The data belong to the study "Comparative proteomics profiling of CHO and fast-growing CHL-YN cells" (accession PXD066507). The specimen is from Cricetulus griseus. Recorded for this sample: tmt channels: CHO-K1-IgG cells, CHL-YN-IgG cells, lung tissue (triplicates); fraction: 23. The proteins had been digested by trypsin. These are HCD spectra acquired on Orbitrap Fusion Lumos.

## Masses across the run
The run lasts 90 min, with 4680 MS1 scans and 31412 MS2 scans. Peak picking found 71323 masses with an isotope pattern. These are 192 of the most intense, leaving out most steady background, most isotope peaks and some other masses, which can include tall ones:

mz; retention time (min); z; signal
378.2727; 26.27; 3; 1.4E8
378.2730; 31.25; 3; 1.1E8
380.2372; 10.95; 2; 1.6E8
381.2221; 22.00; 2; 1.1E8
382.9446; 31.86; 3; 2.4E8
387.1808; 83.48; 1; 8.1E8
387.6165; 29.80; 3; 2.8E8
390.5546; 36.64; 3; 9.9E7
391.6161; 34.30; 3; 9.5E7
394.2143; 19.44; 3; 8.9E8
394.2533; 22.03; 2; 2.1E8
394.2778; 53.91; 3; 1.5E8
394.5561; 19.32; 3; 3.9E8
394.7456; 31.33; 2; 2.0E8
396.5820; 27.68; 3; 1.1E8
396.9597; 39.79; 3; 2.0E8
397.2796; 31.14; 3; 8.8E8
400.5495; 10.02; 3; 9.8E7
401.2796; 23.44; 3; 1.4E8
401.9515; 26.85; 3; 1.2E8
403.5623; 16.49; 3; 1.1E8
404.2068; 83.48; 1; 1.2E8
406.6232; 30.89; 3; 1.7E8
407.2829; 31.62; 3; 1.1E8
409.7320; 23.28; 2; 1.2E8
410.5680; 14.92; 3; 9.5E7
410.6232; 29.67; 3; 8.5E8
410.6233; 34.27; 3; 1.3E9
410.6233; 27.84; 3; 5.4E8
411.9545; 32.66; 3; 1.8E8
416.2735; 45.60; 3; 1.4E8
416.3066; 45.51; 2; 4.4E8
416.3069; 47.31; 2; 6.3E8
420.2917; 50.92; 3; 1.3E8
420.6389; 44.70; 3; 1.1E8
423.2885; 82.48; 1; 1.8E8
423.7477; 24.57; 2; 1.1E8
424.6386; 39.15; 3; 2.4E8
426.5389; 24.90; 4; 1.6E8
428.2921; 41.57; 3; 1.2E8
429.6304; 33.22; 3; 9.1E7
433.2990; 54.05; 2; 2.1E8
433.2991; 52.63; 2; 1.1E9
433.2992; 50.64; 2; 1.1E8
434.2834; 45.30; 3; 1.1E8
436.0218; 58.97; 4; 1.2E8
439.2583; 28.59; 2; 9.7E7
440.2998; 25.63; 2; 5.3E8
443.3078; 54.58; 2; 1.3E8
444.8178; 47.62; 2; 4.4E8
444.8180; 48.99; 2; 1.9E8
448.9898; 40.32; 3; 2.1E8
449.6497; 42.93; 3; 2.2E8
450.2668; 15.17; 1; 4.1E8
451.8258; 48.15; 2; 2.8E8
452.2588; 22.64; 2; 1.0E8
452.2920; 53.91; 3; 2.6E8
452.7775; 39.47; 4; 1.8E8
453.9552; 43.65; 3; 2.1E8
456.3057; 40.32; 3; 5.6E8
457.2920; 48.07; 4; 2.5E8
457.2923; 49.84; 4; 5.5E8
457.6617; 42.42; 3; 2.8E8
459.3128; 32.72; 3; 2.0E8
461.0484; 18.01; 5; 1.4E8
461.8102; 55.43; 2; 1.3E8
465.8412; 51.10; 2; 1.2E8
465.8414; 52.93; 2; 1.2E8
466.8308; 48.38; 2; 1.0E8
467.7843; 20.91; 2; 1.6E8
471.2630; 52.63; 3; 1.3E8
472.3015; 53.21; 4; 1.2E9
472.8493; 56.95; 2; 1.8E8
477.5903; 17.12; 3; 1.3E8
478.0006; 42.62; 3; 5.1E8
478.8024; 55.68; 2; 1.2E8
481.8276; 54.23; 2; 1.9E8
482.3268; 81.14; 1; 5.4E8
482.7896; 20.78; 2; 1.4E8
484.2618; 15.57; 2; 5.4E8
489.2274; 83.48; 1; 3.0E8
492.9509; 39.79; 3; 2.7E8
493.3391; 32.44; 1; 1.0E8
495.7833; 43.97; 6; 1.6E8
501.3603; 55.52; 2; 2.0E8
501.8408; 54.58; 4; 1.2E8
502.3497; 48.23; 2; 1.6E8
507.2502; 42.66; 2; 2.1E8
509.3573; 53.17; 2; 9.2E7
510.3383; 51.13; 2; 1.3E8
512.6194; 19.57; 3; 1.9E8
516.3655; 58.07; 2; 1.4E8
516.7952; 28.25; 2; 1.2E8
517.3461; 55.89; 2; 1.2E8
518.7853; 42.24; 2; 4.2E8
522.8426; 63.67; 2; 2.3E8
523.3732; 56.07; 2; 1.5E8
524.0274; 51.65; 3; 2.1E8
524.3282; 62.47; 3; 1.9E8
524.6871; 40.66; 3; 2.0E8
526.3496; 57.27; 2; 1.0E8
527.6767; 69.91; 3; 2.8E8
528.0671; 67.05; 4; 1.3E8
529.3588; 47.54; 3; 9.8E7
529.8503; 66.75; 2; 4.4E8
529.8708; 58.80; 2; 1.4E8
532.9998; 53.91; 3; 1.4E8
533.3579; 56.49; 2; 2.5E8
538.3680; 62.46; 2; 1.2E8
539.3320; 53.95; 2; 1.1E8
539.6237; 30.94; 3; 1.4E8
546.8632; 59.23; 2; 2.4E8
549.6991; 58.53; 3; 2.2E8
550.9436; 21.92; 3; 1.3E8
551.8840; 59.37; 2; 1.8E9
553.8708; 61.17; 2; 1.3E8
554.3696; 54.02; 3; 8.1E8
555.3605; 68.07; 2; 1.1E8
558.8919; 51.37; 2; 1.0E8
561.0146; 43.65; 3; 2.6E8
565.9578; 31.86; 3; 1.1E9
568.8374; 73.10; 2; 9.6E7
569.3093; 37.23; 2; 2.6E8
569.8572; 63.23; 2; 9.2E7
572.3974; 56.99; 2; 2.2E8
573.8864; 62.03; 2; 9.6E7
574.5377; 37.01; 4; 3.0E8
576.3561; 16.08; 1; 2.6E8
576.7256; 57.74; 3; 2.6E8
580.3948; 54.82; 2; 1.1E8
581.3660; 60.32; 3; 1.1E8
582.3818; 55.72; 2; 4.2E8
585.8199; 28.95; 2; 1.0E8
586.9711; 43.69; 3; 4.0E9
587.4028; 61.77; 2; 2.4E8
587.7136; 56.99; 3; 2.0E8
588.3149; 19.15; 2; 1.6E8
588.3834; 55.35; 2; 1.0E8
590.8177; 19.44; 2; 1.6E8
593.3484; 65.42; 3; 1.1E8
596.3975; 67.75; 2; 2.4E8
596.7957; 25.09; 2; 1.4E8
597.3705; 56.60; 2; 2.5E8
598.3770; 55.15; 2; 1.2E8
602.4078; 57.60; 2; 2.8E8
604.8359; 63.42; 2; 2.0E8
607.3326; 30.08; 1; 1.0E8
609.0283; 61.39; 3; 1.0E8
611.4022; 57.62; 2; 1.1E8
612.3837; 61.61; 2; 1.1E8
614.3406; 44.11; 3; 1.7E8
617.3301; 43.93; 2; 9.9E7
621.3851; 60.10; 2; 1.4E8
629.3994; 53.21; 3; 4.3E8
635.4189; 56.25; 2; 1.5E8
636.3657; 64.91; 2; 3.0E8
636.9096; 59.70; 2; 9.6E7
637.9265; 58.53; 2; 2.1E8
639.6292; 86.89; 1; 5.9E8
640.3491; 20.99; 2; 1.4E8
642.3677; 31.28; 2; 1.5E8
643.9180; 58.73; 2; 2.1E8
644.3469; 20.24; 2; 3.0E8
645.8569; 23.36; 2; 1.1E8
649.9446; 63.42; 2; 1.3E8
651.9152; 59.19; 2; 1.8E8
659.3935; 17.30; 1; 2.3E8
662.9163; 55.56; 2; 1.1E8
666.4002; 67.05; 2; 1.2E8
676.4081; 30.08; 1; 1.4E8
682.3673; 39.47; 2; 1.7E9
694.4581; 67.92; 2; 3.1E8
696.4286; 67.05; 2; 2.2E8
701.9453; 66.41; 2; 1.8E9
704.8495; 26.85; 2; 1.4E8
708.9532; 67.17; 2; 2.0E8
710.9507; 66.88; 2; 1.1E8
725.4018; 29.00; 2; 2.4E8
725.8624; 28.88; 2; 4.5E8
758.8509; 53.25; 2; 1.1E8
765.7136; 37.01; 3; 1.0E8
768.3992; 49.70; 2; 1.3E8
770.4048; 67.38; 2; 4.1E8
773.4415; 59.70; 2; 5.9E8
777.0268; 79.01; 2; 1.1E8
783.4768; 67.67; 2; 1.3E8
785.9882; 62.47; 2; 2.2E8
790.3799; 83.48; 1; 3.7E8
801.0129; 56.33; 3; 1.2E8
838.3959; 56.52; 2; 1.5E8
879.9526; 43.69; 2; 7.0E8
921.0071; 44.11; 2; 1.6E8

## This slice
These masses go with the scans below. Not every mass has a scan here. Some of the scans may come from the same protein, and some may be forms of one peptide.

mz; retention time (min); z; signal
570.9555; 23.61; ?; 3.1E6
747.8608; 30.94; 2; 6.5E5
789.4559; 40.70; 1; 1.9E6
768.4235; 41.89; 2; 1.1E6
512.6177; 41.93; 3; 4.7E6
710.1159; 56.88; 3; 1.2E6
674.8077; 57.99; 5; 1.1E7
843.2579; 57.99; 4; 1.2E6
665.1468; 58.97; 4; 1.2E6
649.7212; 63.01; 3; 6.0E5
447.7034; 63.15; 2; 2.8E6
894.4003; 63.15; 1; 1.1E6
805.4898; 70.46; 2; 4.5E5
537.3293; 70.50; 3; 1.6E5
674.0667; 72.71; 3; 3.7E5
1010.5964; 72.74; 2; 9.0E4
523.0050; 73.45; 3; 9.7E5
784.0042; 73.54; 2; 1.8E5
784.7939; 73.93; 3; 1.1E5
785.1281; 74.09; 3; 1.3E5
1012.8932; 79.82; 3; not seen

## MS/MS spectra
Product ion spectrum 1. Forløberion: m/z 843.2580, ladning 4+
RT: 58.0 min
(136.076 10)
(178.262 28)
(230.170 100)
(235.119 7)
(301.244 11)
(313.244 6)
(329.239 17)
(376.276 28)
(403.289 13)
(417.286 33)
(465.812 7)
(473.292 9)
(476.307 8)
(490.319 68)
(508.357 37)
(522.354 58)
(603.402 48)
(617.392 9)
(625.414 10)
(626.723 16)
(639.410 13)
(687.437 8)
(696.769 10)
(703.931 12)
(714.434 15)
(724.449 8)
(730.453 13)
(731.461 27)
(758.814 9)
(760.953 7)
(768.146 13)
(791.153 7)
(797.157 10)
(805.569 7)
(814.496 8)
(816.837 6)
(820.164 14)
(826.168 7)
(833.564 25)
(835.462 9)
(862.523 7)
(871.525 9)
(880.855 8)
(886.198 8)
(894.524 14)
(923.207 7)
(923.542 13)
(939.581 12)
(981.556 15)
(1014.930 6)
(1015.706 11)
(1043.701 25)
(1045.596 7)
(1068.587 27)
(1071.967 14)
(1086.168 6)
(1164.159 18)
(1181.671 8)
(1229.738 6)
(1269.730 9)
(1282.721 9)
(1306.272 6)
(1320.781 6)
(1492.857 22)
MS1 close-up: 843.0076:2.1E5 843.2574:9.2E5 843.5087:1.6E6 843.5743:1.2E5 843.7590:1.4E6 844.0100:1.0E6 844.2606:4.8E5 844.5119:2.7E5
Annotation:
mz,ion
376.28,y1 +K[TMT6plex]
490.32,y2 +N
603.40,y3 +I
731.46,y4 +Q
894.52,y5 +Y
981.56,y6 +S
1068.59,y7 +S
1181.67,y8 +L
1282.72,y9 +T
1492.86,y11 +PL
1164.16,y16^2+
329.24,b1 +[TMT6plex]-V
476.31,b2 +F
833.56,b3 +K[TMT6plex]
417.29,b3^2+
465.81,b4^2+ +P
1043.70,b5 +L
522.35,b5^2+
639.41,b7^2+ +PH
703.93,b8^2+ +E
760.95,b9^2+ +N
939.58,b10^2+ +K[TMT6plex]
626.72,b10^3+
696.77,b12^3+ +PL
730.45,b13^3+ +T
768.15,b14^3+ +L
797.16,b15^3+ +S
826.17,b16^3+ +S
923.21,b18^3+ +YQ
473.29,y2-17
714.43,y4-17
1086.17,b13-18^2+
1229.74,b16-18^2+
301.24,a1
805.57,a3
1015.71,a5
235.12,PH internal
835.46,PHENK[TMT6plex] internal
136.08,imm Y
230.17,whole tag
923.54,b18^3+ isotope
Best candidate: [TMT6plex]-VFK[TMT6plex]PLPHENK[TMT6plex]PLTLSSYQINK[TMT6plex] (0.99)

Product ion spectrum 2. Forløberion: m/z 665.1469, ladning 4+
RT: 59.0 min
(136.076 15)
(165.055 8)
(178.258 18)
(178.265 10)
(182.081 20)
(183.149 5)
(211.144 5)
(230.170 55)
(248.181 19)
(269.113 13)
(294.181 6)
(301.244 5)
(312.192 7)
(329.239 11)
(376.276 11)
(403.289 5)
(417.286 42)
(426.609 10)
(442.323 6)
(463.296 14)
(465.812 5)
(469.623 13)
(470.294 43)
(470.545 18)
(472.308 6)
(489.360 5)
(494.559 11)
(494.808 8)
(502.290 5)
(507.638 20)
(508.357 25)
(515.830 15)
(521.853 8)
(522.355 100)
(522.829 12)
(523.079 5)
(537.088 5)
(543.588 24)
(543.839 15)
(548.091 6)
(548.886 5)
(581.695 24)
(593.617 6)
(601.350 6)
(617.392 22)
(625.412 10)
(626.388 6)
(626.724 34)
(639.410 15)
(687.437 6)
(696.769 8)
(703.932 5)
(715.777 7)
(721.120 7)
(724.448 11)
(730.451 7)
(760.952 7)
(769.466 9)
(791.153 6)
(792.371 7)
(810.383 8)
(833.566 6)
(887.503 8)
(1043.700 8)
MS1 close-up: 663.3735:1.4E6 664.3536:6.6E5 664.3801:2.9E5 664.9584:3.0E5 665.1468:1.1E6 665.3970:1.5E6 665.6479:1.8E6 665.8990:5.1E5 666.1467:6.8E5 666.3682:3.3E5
Against scan 1, this peptide measures about 712.44 Da lighter. Recurring here: that scan's b5, b5^2+, b7^2+, b8^2+, b9^2+, b10^3+, b12^3+ and b13^3+. Moved by the same mass: that scan's y5 to 182.08 (y1 here), y6 to 269.11 (y2 here).
Annotation:
mz,ion
182.08,y1 +Y
269.11,y2 +S
329.24,b1 +[TMT6plex]-V
833.57,b3 +FK[TMT6plex]
417.29,b3^2+
465.81,b4^2+ +P
1043.70,b5 +L
522.36,b5^2+
639.41,b7^2+ +PH
426.61,b7^3+
703.93,b8^2+ +E
469.62,b8^3+
760.95,b9^2+ +N
507.64,b9^3+
626.72,b10^3+ +K[TMT6plex]
696.77,b12^3+ +PL
730.45,b13^3+ +T
301.24,a1
294.18,PLT-18 internal
312.19,PLT internal
601.35,ENK[TMT6plex] internal
136.08,imm Y
230.17,whole tag
Best candidate: [TMT6plex]-VFK[TMT6plex]PLPHENK[TMT6plex]PLTLSSY (0.99)

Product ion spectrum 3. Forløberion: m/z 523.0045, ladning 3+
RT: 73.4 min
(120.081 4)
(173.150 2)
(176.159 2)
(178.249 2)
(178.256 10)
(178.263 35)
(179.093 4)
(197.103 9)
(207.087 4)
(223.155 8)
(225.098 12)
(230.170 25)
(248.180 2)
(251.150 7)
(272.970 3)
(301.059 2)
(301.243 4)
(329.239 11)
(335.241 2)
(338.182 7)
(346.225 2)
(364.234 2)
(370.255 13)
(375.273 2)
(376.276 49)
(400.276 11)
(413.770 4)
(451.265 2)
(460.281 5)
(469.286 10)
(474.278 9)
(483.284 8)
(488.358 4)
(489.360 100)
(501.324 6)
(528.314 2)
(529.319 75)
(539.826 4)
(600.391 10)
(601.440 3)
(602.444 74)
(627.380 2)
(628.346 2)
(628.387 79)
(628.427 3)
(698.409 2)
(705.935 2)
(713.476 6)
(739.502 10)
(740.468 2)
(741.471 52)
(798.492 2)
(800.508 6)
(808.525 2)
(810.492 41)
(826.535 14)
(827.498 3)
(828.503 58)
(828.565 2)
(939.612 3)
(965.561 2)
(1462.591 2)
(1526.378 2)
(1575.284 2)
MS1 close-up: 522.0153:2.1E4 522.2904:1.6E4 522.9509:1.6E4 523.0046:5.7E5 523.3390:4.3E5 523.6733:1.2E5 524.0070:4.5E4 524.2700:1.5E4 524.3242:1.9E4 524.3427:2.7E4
Annotation:
mz,ion
376.28,y1 +K[TMT6plex]
489.36,y2 +L
602.44,y3 +L
739.50,y4 +H
370.26,y4^2+
826.54,y5 +S
413.77,y5^2+
939.61,y6 +L
329.24,b1 +[TMT6plex]-V
400.28,b2 +A
529.32,b3 +E
628.39,b4 +V
741.47,b5 +L
828.50,b6 +S
965.56,b7 +H
483.28,b7^2+
539.83,b8^2+ +L
808.53,y5-18
810.49,b6-18
474.28,b7-18^2+
301.24,a1
501.32,a3
600.39,a4
713.48,a5
800.51,a6
197.10,SH-28 internal
207.09,SH-18 internal
223.16,HL-28 internal
225.10,SH internal
251.15,HL internal
338.18,LSH internal
364.23,HLL internal
451.27,LSHL internal
230.17,whole tag
Best candidate: [TMT6plex]-VAEVLSHLLK[TMT6plex] (0.99)

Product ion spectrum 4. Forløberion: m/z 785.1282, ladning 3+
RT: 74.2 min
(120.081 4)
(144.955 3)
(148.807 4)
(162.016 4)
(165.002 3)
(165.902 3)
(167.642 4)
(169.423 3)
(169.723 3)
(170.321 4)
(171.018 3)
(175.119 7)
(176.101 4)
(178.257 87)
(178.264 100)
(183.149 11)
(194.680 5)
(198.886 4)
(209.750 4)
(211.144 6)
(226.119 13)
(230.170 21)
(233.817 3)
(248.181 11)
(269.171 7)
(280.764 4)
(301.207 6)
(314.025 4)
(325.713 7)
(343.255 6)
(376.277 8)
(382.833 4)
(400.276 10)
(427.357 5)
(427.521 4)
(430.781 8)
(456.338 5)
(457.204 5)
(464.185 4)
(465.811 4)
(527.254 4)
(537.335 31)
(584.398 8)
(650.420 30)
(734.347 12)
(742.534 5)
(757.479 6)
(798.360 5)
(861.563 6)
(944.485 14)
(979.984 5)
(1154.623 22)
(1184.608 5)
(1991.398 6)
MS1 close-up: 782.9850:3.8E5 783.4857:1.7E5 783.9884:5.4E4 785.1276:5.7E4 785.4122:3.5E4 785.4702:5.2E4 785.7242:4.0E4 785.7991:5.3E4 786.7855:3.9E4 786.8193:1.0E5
Annotation:
mz,ion
175.12,y1 +R
734.35,y6
944.49,y8 +PL
1154.62,y10 +PL
301.21,b1 +[TMT6plex]-A
400.28,b2 +V
537.34,b3 +H
269.17,b3^2+
650.42,b4 +I
325.71,b4^2+
430.78,b6^2+ +PL
457.20,y4-17
230.17,whole tag
Best candidate: [TMT6plex]-AVHIPLPQLPLPLPYPSDR selected as M+1 (0.99)

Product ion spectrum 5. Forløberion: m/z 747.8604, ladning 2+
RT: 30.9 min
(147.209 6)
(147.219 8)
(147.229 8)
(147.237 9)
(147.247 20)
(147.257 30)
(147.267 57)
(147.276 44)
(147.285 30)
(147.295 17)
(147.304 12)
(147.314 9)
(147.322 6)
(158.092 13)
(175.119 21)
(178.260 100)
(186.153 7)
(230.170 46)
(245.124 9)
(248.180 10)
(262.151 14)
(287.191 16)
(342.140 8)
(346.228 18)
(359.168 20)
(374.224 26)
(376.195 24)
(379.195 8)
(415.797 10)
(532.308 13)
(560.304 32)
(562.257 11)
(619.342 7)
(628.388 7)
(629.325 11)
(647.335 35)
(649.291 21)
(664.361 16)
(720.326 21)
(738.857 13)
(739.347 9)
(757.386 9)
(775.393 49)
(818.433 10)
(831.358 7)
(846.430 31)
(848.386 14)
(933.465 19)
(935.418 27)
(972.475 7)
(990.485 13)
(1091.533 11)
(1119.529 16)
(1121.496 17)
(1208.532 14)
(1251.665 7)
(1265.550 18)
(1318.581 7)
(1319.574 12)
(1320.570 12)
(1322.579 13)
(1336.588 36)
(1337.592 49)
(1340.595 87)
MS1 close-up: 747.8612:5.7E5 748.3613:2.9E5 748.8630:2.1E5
Annotation:
mz,ion
175.12,y1 +R
262.15,y2 +S
376.20,y3 +N
562.26,y5 +GE
649.29,y6 +S
720.33,y7 +A
848.39,y8 +Q
935.42,y9 +S
1121.50,y10 +W
1208.53,y11 +S
287.19,b1 +[TMT6plex]-G
374.22,b2 +S
560.30,b3 +W
647.34,b4 +S
775.39,b5 +Q
846.43,b6 +A
933.47,b7 +S
990.49,b8 +G
1119.53,b9 +E
158.09,y1-17
245.12,y2-17
359.17,y3-17
831.36,y8-17
629.33,b4-18
757.39,b5-18
972.48,b8-18
346.23,a2
532.31,a3
619.34,a4
818.43,a6
1091.53,a9
738.86,prec-18^2+
739.35,prec-17^2+
230.17,whole tag
Best candidate: [TMT6plex]-GSWSQASGENSR (0.99)

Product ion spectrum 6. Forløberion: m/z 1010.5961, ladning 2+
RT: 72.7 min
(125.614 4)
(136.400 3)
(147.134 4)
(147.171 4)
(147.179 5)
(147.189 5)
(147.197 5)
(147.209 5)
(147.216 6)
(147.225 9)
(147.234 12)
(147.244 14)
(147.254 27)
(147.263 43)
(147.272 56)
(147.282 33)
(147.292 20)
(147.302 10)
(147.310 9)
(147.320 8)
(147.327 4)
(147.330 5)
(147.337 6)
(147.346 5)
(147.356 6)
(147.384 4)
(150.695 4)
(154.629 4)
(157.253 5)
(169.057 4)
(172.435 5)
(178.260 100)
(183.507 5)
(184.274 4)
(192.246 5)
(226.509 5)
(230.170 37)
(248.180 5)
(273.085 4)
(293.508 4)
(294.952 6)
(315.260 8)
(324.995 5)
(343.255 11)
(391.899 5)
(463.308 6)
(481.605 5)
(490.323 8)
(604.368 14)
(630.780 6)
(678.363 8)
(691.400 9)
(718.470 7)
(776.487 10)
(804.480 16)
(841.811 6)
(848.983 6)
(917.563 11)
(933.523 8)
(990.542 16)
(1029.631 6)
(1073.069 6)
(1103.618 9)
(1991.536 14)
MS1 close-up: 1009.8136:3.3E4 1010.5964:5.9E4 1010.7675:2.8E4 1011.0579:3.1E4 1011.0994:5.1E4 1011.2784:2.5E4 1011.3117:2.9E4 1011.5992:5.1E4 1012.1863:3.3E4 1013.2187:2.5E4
Annotation:
mz,ion
463.31,y2 +SK[TMT6plex]
933.52,y7
990.54,y8 +G
1103.62,y9 +L
343.26,b1 +[TMT6plex]-L
490.32,b2 +F
604.37,b3 +N
691.40,b4 +S
804.48,b5 +L
917.56,b6 +L
315.26,a1
776.49,a5
230.17,whole tag
Best candidate: [TMT6plex]-LFNSLLLGPTASNSK[TMT6plex] (0.99)

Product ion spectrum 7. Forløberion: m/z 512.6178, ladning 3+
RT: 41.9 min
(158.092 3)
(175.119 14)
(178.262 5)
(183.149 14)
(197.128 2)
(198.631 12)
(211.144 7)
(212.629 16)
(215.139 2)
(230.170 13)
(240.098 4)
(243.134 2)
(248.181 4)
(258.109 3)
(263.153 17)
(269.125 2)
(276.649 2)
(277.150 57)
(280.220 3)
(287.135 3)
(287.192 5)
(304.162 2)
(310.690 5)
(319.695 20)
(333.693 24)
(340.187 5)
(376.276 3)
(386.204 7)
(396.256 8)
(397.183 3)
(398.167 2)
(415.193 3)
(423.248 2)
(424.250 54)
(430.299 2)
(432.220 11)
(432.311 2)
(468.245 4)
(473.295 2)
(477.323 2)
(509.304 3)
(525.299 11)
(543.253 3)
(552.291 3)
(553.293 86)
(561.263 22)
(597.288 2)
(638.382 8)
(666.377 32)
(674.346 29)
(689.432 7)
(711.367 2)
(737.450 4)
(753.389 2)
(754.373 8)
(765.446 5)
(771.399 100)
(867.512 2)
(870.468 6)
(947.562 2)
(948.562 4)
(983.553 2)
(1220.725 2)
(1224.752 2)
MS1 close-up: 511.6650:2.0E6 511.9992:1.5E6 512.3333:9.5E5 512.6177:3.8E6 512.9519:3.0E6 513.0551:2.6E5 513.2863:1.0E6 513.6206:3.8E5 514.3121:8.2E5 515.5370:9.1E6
Annotation:
mz,ion
175.12,y1 +R
304.16,y2 +E
432.22,y3 +Q
561.26,y4 +E
674.35,y5 +L
771.40,y6 +P
386.20,y6^2+
870.47,y7 +V
983.55,y8 +L
287.19,b1 +[TMT6plex]-G
424.25,b2 +H
212.63,b2^2+
553.29,b3 +E
277.15,b3^2+
666.38,b4 +L
333.69,b4^2+
765.45,b5 +V
158.09,y1-17
287.14,y2-17
415.19,y3-17
543.25,y4-18
753.39,y6-18
754.37,y6-17
396.26,a2
525.30,a3
638.38,a4
737.45,a5
183.15,PL-28 internal
197.13,VP internal
211.14,PL internal
215.14,EL-28 internal
240.10,EQ-18 internal
243.13,EL internal
258.11,EQ internal
340.19,PLE internal
468.25,PLEQ internal
597.29,PLEQE internal
230.17,whole tag
Best candidate: [TMT6plex]-GHELVPLEQER (0.99)

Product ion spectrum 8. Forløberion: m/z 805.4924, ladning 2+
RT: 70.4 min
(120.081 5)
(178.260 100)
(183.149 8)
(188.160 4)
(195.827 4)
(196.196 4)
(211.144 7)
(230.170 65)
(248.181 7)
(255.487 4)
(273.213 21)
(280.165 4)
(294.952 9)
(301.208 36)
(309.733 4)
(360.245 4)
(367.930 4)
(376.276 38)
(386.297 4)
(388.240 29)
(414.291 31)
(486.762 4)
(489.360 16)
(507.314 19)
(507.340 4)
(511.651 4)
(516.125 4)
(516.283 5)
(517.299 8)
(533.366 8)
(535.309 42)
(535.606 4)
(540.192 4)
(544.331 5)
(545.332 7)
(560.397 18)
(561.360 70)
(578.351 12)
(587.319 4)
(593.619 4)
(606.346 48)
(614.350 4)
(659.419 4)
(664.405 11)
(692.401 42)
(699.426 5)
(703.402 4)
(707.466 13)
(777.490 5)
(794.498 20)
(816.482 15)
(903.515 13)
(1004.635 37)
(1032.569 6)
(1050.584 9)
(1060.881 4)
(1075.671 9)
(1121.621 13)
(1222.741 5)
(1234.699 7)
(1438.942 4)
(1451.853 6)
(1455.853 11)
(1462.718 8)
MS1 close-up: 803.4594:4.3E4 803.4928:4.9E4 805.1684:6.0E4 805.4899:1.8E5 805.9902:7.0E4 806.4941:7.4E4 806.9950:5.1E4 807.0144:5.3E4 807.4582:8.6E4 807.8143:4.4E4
Annotation:
mz,ion
376.28,y1 +K[TMT6plex]
489.36,y2 +I
560.40,y3 +A
707.47,y4 +F
794.50,y5 +S
1004.64,y7 +PI
1075.67,y8 +A
1222.74,y9 +F
301.21,b1 +[TMT6plex]-A
388.24,b2 +S
535.31,b3 +F
606.35,b4 +A
703.40,b5 +P
816.48,b6 +I
903.52,b7 +S
1050.58,b8 +F
1121.62,b9 +A
1234.70,b10 +I
517.30,b3-18
1032.57,b8-18
273.21,a1
360.25,a2
507.31,a3
578.35,a4
183.15,PI-28 internal
211.14,PI internal
516.28,PISFA internal
120.08,imm F
230.17,whole tag
Best candidate: [TMT6plex]-ASFAPISFAIK[TMT6plex] (0.99)

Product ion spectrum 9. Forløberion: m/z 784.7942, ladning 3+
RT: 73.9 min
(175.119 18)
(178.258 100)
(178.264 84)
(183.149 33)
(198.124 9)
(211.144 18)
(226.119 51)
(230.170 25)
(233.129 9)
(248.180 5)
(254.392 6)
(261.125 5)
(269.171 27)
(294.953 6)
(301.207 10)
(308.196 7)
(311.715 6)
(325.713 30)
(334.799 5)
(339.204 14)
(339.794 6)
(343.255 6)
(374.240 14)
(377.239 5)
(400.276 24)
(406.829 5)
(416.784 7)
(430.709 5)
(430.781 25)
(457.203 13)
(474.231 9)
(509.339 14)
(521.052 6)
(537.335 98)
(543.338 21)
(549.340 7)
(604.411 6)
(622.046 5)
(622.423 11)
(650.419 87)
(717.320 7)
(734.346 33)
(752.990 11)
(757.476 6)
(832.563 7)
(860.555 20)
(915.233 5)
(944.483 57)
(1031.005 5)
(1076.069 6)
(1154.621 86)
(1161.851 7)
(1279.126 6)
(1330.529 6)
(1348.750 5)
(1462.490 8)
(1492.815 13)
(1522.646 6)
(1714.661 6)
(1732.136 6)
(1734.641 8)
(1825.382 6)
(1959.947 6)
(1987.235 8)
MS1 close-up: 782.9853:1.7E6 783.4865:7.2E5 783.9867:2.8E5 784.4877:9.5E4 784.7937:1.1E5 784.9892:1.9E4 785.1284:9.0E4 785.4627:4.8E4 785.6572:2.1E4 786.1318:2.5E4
Annotation:
mz,ion
175.12,y1 +R
474.23,y4 +PSD
734.35,y6 +PY
944.48,y8 +PL
1154.62,y10 +PL
1492.82,y13 +PQL
301.21,b1 +[TMT6plex]-A
400.28,b2 +V
537.34,b3 +H
269.17,b3^2+
650.42,b4 +I
325.71,b4^2+
374.24,b5^2+ +P
860.56,b6 +L
430.78,b6^2+
543.34,b8^2+ +PQ
457.20,y4-17
717.32,y6-17
509.34,a3
622.42,a4
832.56,a6
183.15,IP-28 internal
198.12,PQ-28 internal
211.14,IP internal
226.12,PQ internal
233.13,PY-28 internal
261.13,PY internal
308.20,PLP internal
339.20,LPQ internal
549.34,PLPQL internal
230.17,whole tag
Best candidate: [TMT6plex]-AVHIPLPQLPLPLPYPSDR (0.99)

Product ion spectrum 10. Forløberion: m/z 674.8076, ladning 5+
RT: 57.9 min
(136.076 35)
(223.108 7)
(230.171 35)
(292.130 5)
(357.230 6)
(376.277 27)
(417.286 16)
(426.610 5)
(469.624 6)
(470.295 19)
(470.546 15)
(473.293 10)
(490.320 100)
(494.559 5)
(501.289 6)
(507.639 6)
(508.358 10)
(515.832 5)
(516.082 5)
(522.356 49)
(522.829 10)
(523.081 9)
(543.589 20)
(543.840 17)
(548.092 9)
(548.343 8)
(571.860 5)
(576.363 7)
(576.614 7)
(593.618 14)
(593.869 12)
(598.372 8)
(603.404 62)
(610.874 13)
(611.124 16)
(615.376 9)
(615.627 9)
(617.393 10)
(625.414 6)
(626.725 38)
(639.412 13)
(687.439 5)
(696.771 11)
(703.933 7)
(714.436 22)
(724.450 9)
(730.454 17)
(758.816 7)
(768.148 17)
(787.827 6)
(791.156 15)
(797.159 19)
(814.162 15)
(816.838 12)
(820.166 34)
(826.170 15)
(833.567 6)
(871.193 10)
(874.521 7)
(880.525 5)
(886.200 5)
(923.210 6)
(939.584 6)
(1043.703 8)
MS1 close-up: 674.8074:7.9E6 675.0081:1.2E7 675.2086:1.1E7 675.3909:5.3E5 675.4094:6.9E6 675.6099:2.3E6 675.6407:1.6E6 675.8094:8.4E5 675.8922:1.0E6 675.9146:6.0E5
Same neutral mass as scan 1, at another charge and at about the same time. Shared peaks include scan 1's b13^3+, b14^3+, b15^3+, b16^3+, b18^3+, y1, y2 and y3.
Annotation:
mz,ion
376.28,y1 +K[TMT6plex]
490.32,y2 +N
603.40,y3 +I
833.57,b3 +[TMT6plex]-VFK[TMT6plex]
417.29,b3^2+
1043.70,b5 +PL
522.36,b5^2+
639.41,b7^2+ +PH
426.61,b7^3+
703.93,b8^2+ +E
469.62,b8^3+
507.64,b9^3+ +N
939.58,b10^2+ +K[TMT6plex]
626.73,b10^3+
696.77,b12^3+ +PL
730.45,b13^3+ +T
768.15,b14^3+ +L
797.16,b15^3+ +S
826.17,b16^3+ +S
880.53,b17^3+ +Y
923.21,b18^3+ +Q
473.29,y2-17
714.44,y4-17
292.13,YQ internal
136.08,imm Y
230.17,whole tag
Best candidate: [TMT6plex]-VFK[TMT6plex]PLPHENK[TMT6plex]PLTLSSYQINK[TMT6plex] (0.99)

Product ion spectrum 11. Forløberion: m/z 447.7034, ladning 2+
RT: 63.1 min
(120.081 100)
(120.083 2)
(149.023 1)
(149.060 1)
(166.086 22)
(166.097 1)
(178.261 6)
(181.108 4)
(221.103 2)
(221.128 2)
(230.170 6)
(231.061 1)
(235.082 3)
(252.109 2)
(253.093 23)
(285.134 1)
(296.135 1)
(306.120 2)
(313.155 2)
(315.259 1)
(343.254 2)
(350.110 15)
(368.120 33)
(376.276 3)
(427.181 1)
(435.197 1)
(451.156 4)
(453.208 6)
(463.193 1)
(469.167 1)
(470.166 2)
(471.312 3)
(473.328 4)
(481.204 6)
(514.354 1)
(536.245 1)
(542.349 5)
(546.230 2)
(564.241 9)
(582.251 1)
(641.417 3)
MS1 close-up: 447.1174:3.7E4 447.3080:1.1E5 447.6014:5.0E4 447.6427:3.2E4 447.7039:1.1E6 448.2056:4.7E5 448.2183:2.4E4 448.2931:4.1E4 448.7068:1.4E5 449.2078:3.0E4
Annotation:
mz,ion
166.09,y1 +F
313.16,y2 +F
253.09,b2 +HD
368.12,b3 +D
481.20,b4 +L
582.25,b5 +T
235.08,b2-18
350.11,b3-18
463.19,b4-18
564.24,b5-18
453.21,a4
231.06,DD internal
120.08,imm F
Best candidate: HDDLTFF (0.95)

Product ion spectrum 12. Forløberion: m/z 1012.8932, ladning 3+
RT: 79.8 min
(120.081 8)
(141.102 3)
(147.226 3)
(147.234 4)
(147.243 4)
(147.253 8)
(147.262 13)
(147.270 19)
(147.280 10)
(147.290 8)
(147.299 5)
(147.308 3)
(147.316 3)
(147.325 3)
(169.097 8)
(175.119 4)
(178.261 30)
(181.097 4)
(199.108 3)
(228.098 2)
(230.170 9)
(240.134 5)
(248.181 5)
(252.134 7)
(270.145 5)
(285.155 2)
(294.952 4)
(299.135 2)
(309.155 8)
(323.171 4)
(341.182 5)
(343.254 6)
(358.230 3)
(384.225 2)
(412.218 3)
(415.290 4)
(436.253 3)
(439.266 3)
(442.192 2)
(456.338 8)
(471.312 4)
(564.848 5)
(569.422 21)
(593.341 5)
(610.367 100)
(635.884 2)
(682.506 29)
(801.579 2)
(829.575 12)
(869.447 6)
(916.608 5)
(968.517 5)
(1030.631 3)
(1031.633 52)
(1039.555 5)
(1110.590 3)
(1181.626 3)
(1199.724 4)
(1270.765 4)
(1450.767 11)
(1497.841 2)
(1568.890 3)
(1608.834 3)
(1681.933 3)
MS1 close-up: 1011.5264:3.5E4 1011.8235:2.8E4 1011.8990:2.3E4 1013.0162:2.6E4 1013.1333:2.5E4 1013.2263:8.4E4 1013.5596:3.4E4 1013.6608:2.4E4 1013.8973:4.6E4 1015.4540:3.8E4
Annotation:
mz,ion
175.12,y1 +R
610.37,y6
869.45,y9 +SGD
968.52,y10 +V
1039.56,y11 +A
1110.59,y12 +A
1181.63,y13 +A
1450.77,y16 +PTA
1608.83,y18 +SA
343.25,b1 +[TMT6plex]-L
456.34,b2 +L
569.42,b3 +L
682.51,b4 +L
829.58,b5 +F
916.61,b6 +S
1031.63,b7 +D
1199.72,b9 +PA
1270.77,b10 +A
439.27,y4-17
593.34,y6-17
1497.84,b13-18
1568.89,b14-18
801.58,a5
141.10,PA-28 internal
169.10,PA internal
181.10,PT-18 internal
199.11,PT internal
240.13,PAA internal
252.13,PGP internal
270.15,APT internal
285.16,AAAA internal
323.17,PGPA internal
341.18,APTA internal
412.22,PTAAA internal
436.25,PGPAL internal
120.08,imm F
230.17,whole tag
Best candidate: [TMT6plex]-LLLLFSDPAASASAPTAAAAVSGDPGPALR (0.99)

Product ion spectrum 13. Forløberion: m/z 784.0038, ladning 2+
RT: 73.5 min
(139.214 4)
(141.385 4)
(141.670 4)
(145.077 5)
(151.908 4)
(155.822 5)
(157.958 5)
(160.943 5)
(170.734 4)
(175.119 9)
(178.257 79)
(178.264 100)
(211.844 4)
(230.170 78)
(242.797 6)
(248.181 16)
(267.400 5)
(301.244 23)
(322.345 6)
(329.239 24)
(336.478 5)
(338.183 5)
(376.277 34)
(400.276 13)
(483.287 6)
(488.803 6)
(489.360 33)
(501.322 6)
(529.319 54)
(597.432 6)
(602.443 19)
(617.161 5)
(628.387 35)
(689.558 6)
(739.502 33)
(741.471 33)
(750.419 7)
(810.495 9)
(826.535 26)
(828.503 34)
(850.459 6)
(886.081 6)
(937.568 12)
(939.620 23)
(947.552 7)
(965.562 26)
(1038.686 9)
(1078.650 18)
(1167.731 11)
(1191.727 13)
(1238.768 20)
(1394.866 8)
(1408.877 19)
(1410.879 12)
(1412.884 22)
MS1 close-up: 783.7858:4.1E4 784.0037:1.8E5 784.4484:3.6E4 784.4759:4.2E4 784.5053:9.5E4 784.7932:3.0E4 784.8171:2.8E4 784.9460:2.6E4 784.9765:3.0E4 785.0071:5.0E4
Same neutral mass as scan 3, in a different charge state and at about the same time. The peaks in common include scan 3's b7, b7^2+, y1, y2, y3, y4, y5 and y6.
Annotation:
mz,ion
376.28,y1 +K[TMT6plex]
489.36,y2 +L
602.44,y3 +L
739.50,y4 +H
826.54,y5 +S
939.62,y6 +L
1038.69,y7 +V
1167.73,y8 +E
1238.77,y9 +A
329.24,b1 +[TMT6plex]-V
400.28,b2 +A
529.32,b3 +E
628.39,b4 +V
741.47,b5 +L
828.50,b6 +S
965.56,b7 +H
483.29,b7^2+
1078.65,b8 +L
1191.73,b9 +L
810.50,b6-18
947.55,b7-18
301.24,a1
501.32,a3
937.57,a7
338.18,LSH internal
230.17,whole tag
Best candidate: [TMT6plex]-VAEVLSHLLK[TMT6plex] (0.99)

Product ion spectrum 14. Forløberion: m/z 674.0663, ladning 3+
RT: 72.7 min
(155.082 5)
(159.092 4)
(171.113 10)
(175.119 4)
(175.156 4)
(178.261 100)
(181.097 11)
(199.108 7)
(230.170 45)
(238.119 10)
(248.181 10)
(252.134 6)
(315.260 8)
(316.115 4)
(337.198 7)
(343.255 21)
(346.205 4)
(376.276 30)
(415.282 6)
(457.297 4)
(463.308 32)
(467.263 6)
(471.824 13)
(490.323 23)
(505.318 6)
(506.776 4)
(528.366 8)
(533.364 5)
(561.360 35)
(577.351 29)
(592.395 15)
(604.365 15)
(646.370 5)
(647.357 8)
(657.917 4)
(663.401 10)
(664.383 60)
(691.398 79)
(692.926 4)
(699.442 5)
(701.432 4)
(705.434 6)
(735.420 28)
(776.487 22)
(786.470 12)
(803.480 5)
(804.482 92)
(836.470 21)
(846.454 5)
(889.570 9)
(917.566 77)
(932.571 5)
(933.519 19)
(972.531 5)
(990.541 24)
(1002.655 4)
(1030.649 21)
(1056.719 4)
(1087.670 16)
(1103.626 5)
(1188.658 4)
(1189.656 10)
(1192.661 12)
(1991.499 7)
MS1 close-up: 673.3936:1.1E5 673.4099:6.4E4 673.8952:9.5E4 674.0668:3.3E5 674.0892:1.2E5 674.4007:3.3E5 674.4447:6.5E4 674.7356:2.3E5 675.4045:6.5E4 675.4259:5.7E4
Same neutral mass as scan 6, in a different charge state and at about the same time. Shared peaks include scan 6's b3, b4, b5, b6, y2, y7, y8 and y9.
Annotation:
mz,ion
376.28,y1 +K[TMT6plex]
463.31,y2 +S
577.35,y3 +N
664.38,y4 +S
735.42,y5 +A
836.47,y6 +T
933.52,y7 +P
467.26,y7^2+
990.54,y8 +G
1103.63,y9 +L
343.26,b1 +[TMT6plex]-L
490.32,b2 +F
604.37,b3 +N
691.40,b4 +S
804.48,b5 +L
917.57,b6 +L
1030.65,b7 +L
1087.67,b8 +G
646.37,y4-18
647.36,y4-17
972.53,y8-18
786.47,b5-18
315.26,a1
663.40,a4
776.49,a5
889.57,a6
1002.66,a7
155.08,GP internal
171.11,LG internal
181.10,PT-18 internal
199.11,PT internal
230.17,whole tag
Best candidate: [TMT6plex]-LFNSLLLGPTASNSK[TMT6plex] (0.99)

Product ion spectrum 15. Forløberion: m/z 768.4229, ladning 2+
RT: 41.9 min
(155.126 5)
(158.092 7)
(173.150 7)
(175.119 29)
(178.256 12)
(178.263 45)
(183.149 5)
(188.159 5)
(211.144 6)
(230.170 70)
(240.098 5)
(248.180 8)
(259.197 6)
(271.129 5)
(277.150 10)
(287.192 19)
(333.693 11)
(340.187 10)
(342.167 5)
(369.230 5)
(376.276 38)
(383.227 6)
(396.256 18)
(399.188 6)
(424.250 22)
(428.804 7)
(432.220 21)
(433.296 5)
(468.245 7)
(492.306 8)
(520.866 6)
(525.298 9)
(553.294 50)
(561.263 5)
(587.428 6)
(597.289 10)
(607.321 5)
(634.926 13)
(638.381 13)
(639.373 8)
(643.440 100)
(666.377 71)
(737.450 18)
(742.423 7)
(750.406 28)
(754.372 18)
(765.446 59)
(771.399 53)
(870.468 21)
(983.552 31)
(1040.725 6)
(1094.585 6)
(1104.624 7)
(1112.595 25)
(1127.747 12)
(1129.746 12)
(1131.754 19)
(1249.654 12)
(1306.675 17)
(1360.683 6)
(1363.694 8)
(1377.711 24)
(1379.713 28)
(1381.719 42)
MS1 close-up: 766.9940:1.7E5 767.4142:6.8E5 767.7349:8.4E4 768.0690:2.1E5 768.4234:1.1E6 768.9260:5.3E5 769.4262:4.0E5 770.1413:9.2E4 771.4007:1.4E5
The same neutral mass as scan 7, in a different charge state and at about the same time. The peaks in common include that scan's b4, b5, y1, y3, y4, y6, y7 and y8.
Annotation:
mz,ion
175.12,y1 +R
432.22,y3 +QE
561.26,y4 +E
771.40,y6 +PL
870.47,y7 +V
983.55,y8 +L
1112.60,y9 +E
1249.65,y10 +H
287.19,b1 +[TMT6plex]-G
424.25,b2 +H
553.29,b3 +E
666.38,b4 +L
765.45,b5 +V
383.23,b5^2+
1104.62,b8 +PLE
158.09,y1-17
754.37,y6-17
1094.59,y9-18
259.20,a1
396.26,a2
525.30,a3
638.38,a4
737.45,a5
183.15,PL-28 internal
211.14,PL internal
340.19,PLE internal
468.25,PLEQ internal
597.29,PLEQE internal
230.17,whole tag
Best candidate: [TMT6plex]-GHELVPLEQER (0.99)

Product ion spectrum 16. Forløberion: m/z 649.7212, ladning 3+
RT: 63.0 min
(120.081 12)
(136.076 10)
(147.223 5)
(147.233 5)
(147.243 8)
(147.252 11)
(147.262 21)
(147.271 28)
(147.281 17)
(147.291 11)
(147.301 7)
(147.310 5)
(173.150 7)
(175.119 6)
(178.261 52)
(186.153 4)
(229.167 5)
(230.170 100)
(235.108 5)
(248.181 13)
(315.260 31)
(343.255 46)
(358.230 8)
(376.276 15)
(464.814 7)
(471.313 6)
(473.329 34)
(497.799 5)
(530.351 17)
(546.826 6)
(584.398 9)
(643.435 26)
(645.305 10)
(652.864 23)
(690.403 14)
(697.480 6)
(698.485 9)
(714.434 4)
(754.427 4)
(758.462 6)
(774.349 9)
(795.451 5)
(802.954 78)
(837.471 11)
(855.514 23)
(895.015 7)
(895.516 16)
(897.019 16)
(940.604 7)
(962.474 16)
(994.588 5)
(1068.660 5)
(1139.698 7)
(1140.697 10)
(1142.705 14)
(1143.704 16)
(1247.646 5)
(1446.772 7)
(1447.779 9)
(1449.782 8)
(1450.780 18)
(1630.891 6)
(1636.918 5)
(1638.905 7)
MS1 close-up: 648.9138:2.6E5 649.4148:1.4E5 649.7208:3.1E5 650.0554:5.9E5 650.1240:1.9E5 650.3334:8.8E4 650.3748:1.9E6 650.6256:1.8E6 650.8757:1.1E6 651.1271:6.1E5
Annotation:
mz,ion
376.28,y1 +K[TMT6plex]
473.33,y2 +P
530.35,y3 +G
643.44,y4 +L
758.46,y5 +D
855.51,y6 +P
754.43,y11^2+
802.95,y12^2+ +P
343.26,b1 +[TMT6plex]-L
690.40,b4 +PSY
837.47,b5 +F
546.83,b7^2+ +VR
652.86,b9^2+ +PD
994.59,y7-17
497.80,y7-17^2+
315.26,a1
120.08,imm F
136.08,imm Y
230.17,whole tag
Best candidate: [TMT6plex]-LPSYFVRPDLGPK[TMT6plex] (0.99)

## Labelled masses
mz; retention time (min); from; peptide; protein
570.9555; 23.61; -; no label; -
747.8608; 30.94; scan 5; [TMT6plex]-GSWSQASGENSR; Kdm3b
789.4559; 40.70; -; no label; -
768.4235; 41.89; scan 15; [TMT6plex]-GHELVPLEQER; Trim47
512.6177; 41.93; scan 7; [TMT6plex]-GHELVPLEQER; Trim47
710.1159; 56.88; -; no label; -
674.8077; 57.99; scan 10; [TMT6plex]-VFK[TMT6plex]PLPHENK[TMT6plex]PLTLSSYQINK[TMT6plex]; Cstb
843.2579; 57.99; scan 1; [TMT6plex]-VFK[TMT6plex]PLPHENK[TMT6plex]PLTLSSYQINK[TMT6plex]; Cstb
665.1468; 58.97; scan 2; [TMT6plex]-VFK[TMT6plex]PLPHENK[TMT6plex]PLTLSSY; Cstb
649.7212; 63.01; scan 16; [TMT6plex]-LPSYFVRPDLGPK[TMT6plex]; Kdm3b
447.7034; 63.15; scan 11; HDDLTFF; Cstb
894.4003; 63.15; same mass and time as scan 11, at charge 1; HDDLTFF; Cstb
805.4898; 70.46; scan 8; [TMT6plex]-ASFAPISFAIK[TMT6plex]; Sfswap
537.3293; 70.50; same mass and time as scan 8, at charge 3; [TMT6plex]-ASFAPISFAIK[TMT6plex]; Sfswap
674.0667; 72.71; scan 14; [TMT6plex]-LFNSLLLGPTASNSK[TMT6plex]; Kdm3b
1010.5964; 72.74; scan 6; [TMT6plex]-LFNSLLLGPTASNSK[TMT6plex]; Kdm3b
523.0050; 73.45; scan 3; [TMT6plex]-VAEVLSHLLK[TMT6plex]; Fastkd2
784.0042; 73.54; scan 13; [TMT6plex]-VAEVLSHLLK[TMT6plex]; Fastkd2
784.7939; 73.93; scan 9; [TMT6plex]-AVHIPLPQLPLPLPYPSDR; Fastkd2
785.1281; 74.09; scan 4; [TMT6plex]-AVHIPLPQLPLPLPYPSDR selected as M+1; Fastkd2
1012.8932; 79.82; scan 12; [TMT6plex]-LLLLFSDPAASASAPTAAAAVSGDPGPALR; Kdm3b

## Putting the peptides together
- Scans 1, 2, 10 and 11: 3 peptides of Cystatin-B (Cstb, G3IKQ6). These scans cover residues 69-89 and 92-98 of its 98 residues.
- Scans 3, 4, 9 and 13: 2 peptides of FAST kinase domain-containing protein 2 (Fastkd2, G3HDK4). These scans cover residues 541-569 of its 688 residues.
- Scans 5, 6, 12, 14 and 16: 4 peptides of Lysine-specific demethylase (Kdm3b, A0A8C2QJB0). These scans cover residues 13-42, 450-461, 1273-1287 and 1527-1539 of its 1761 residues.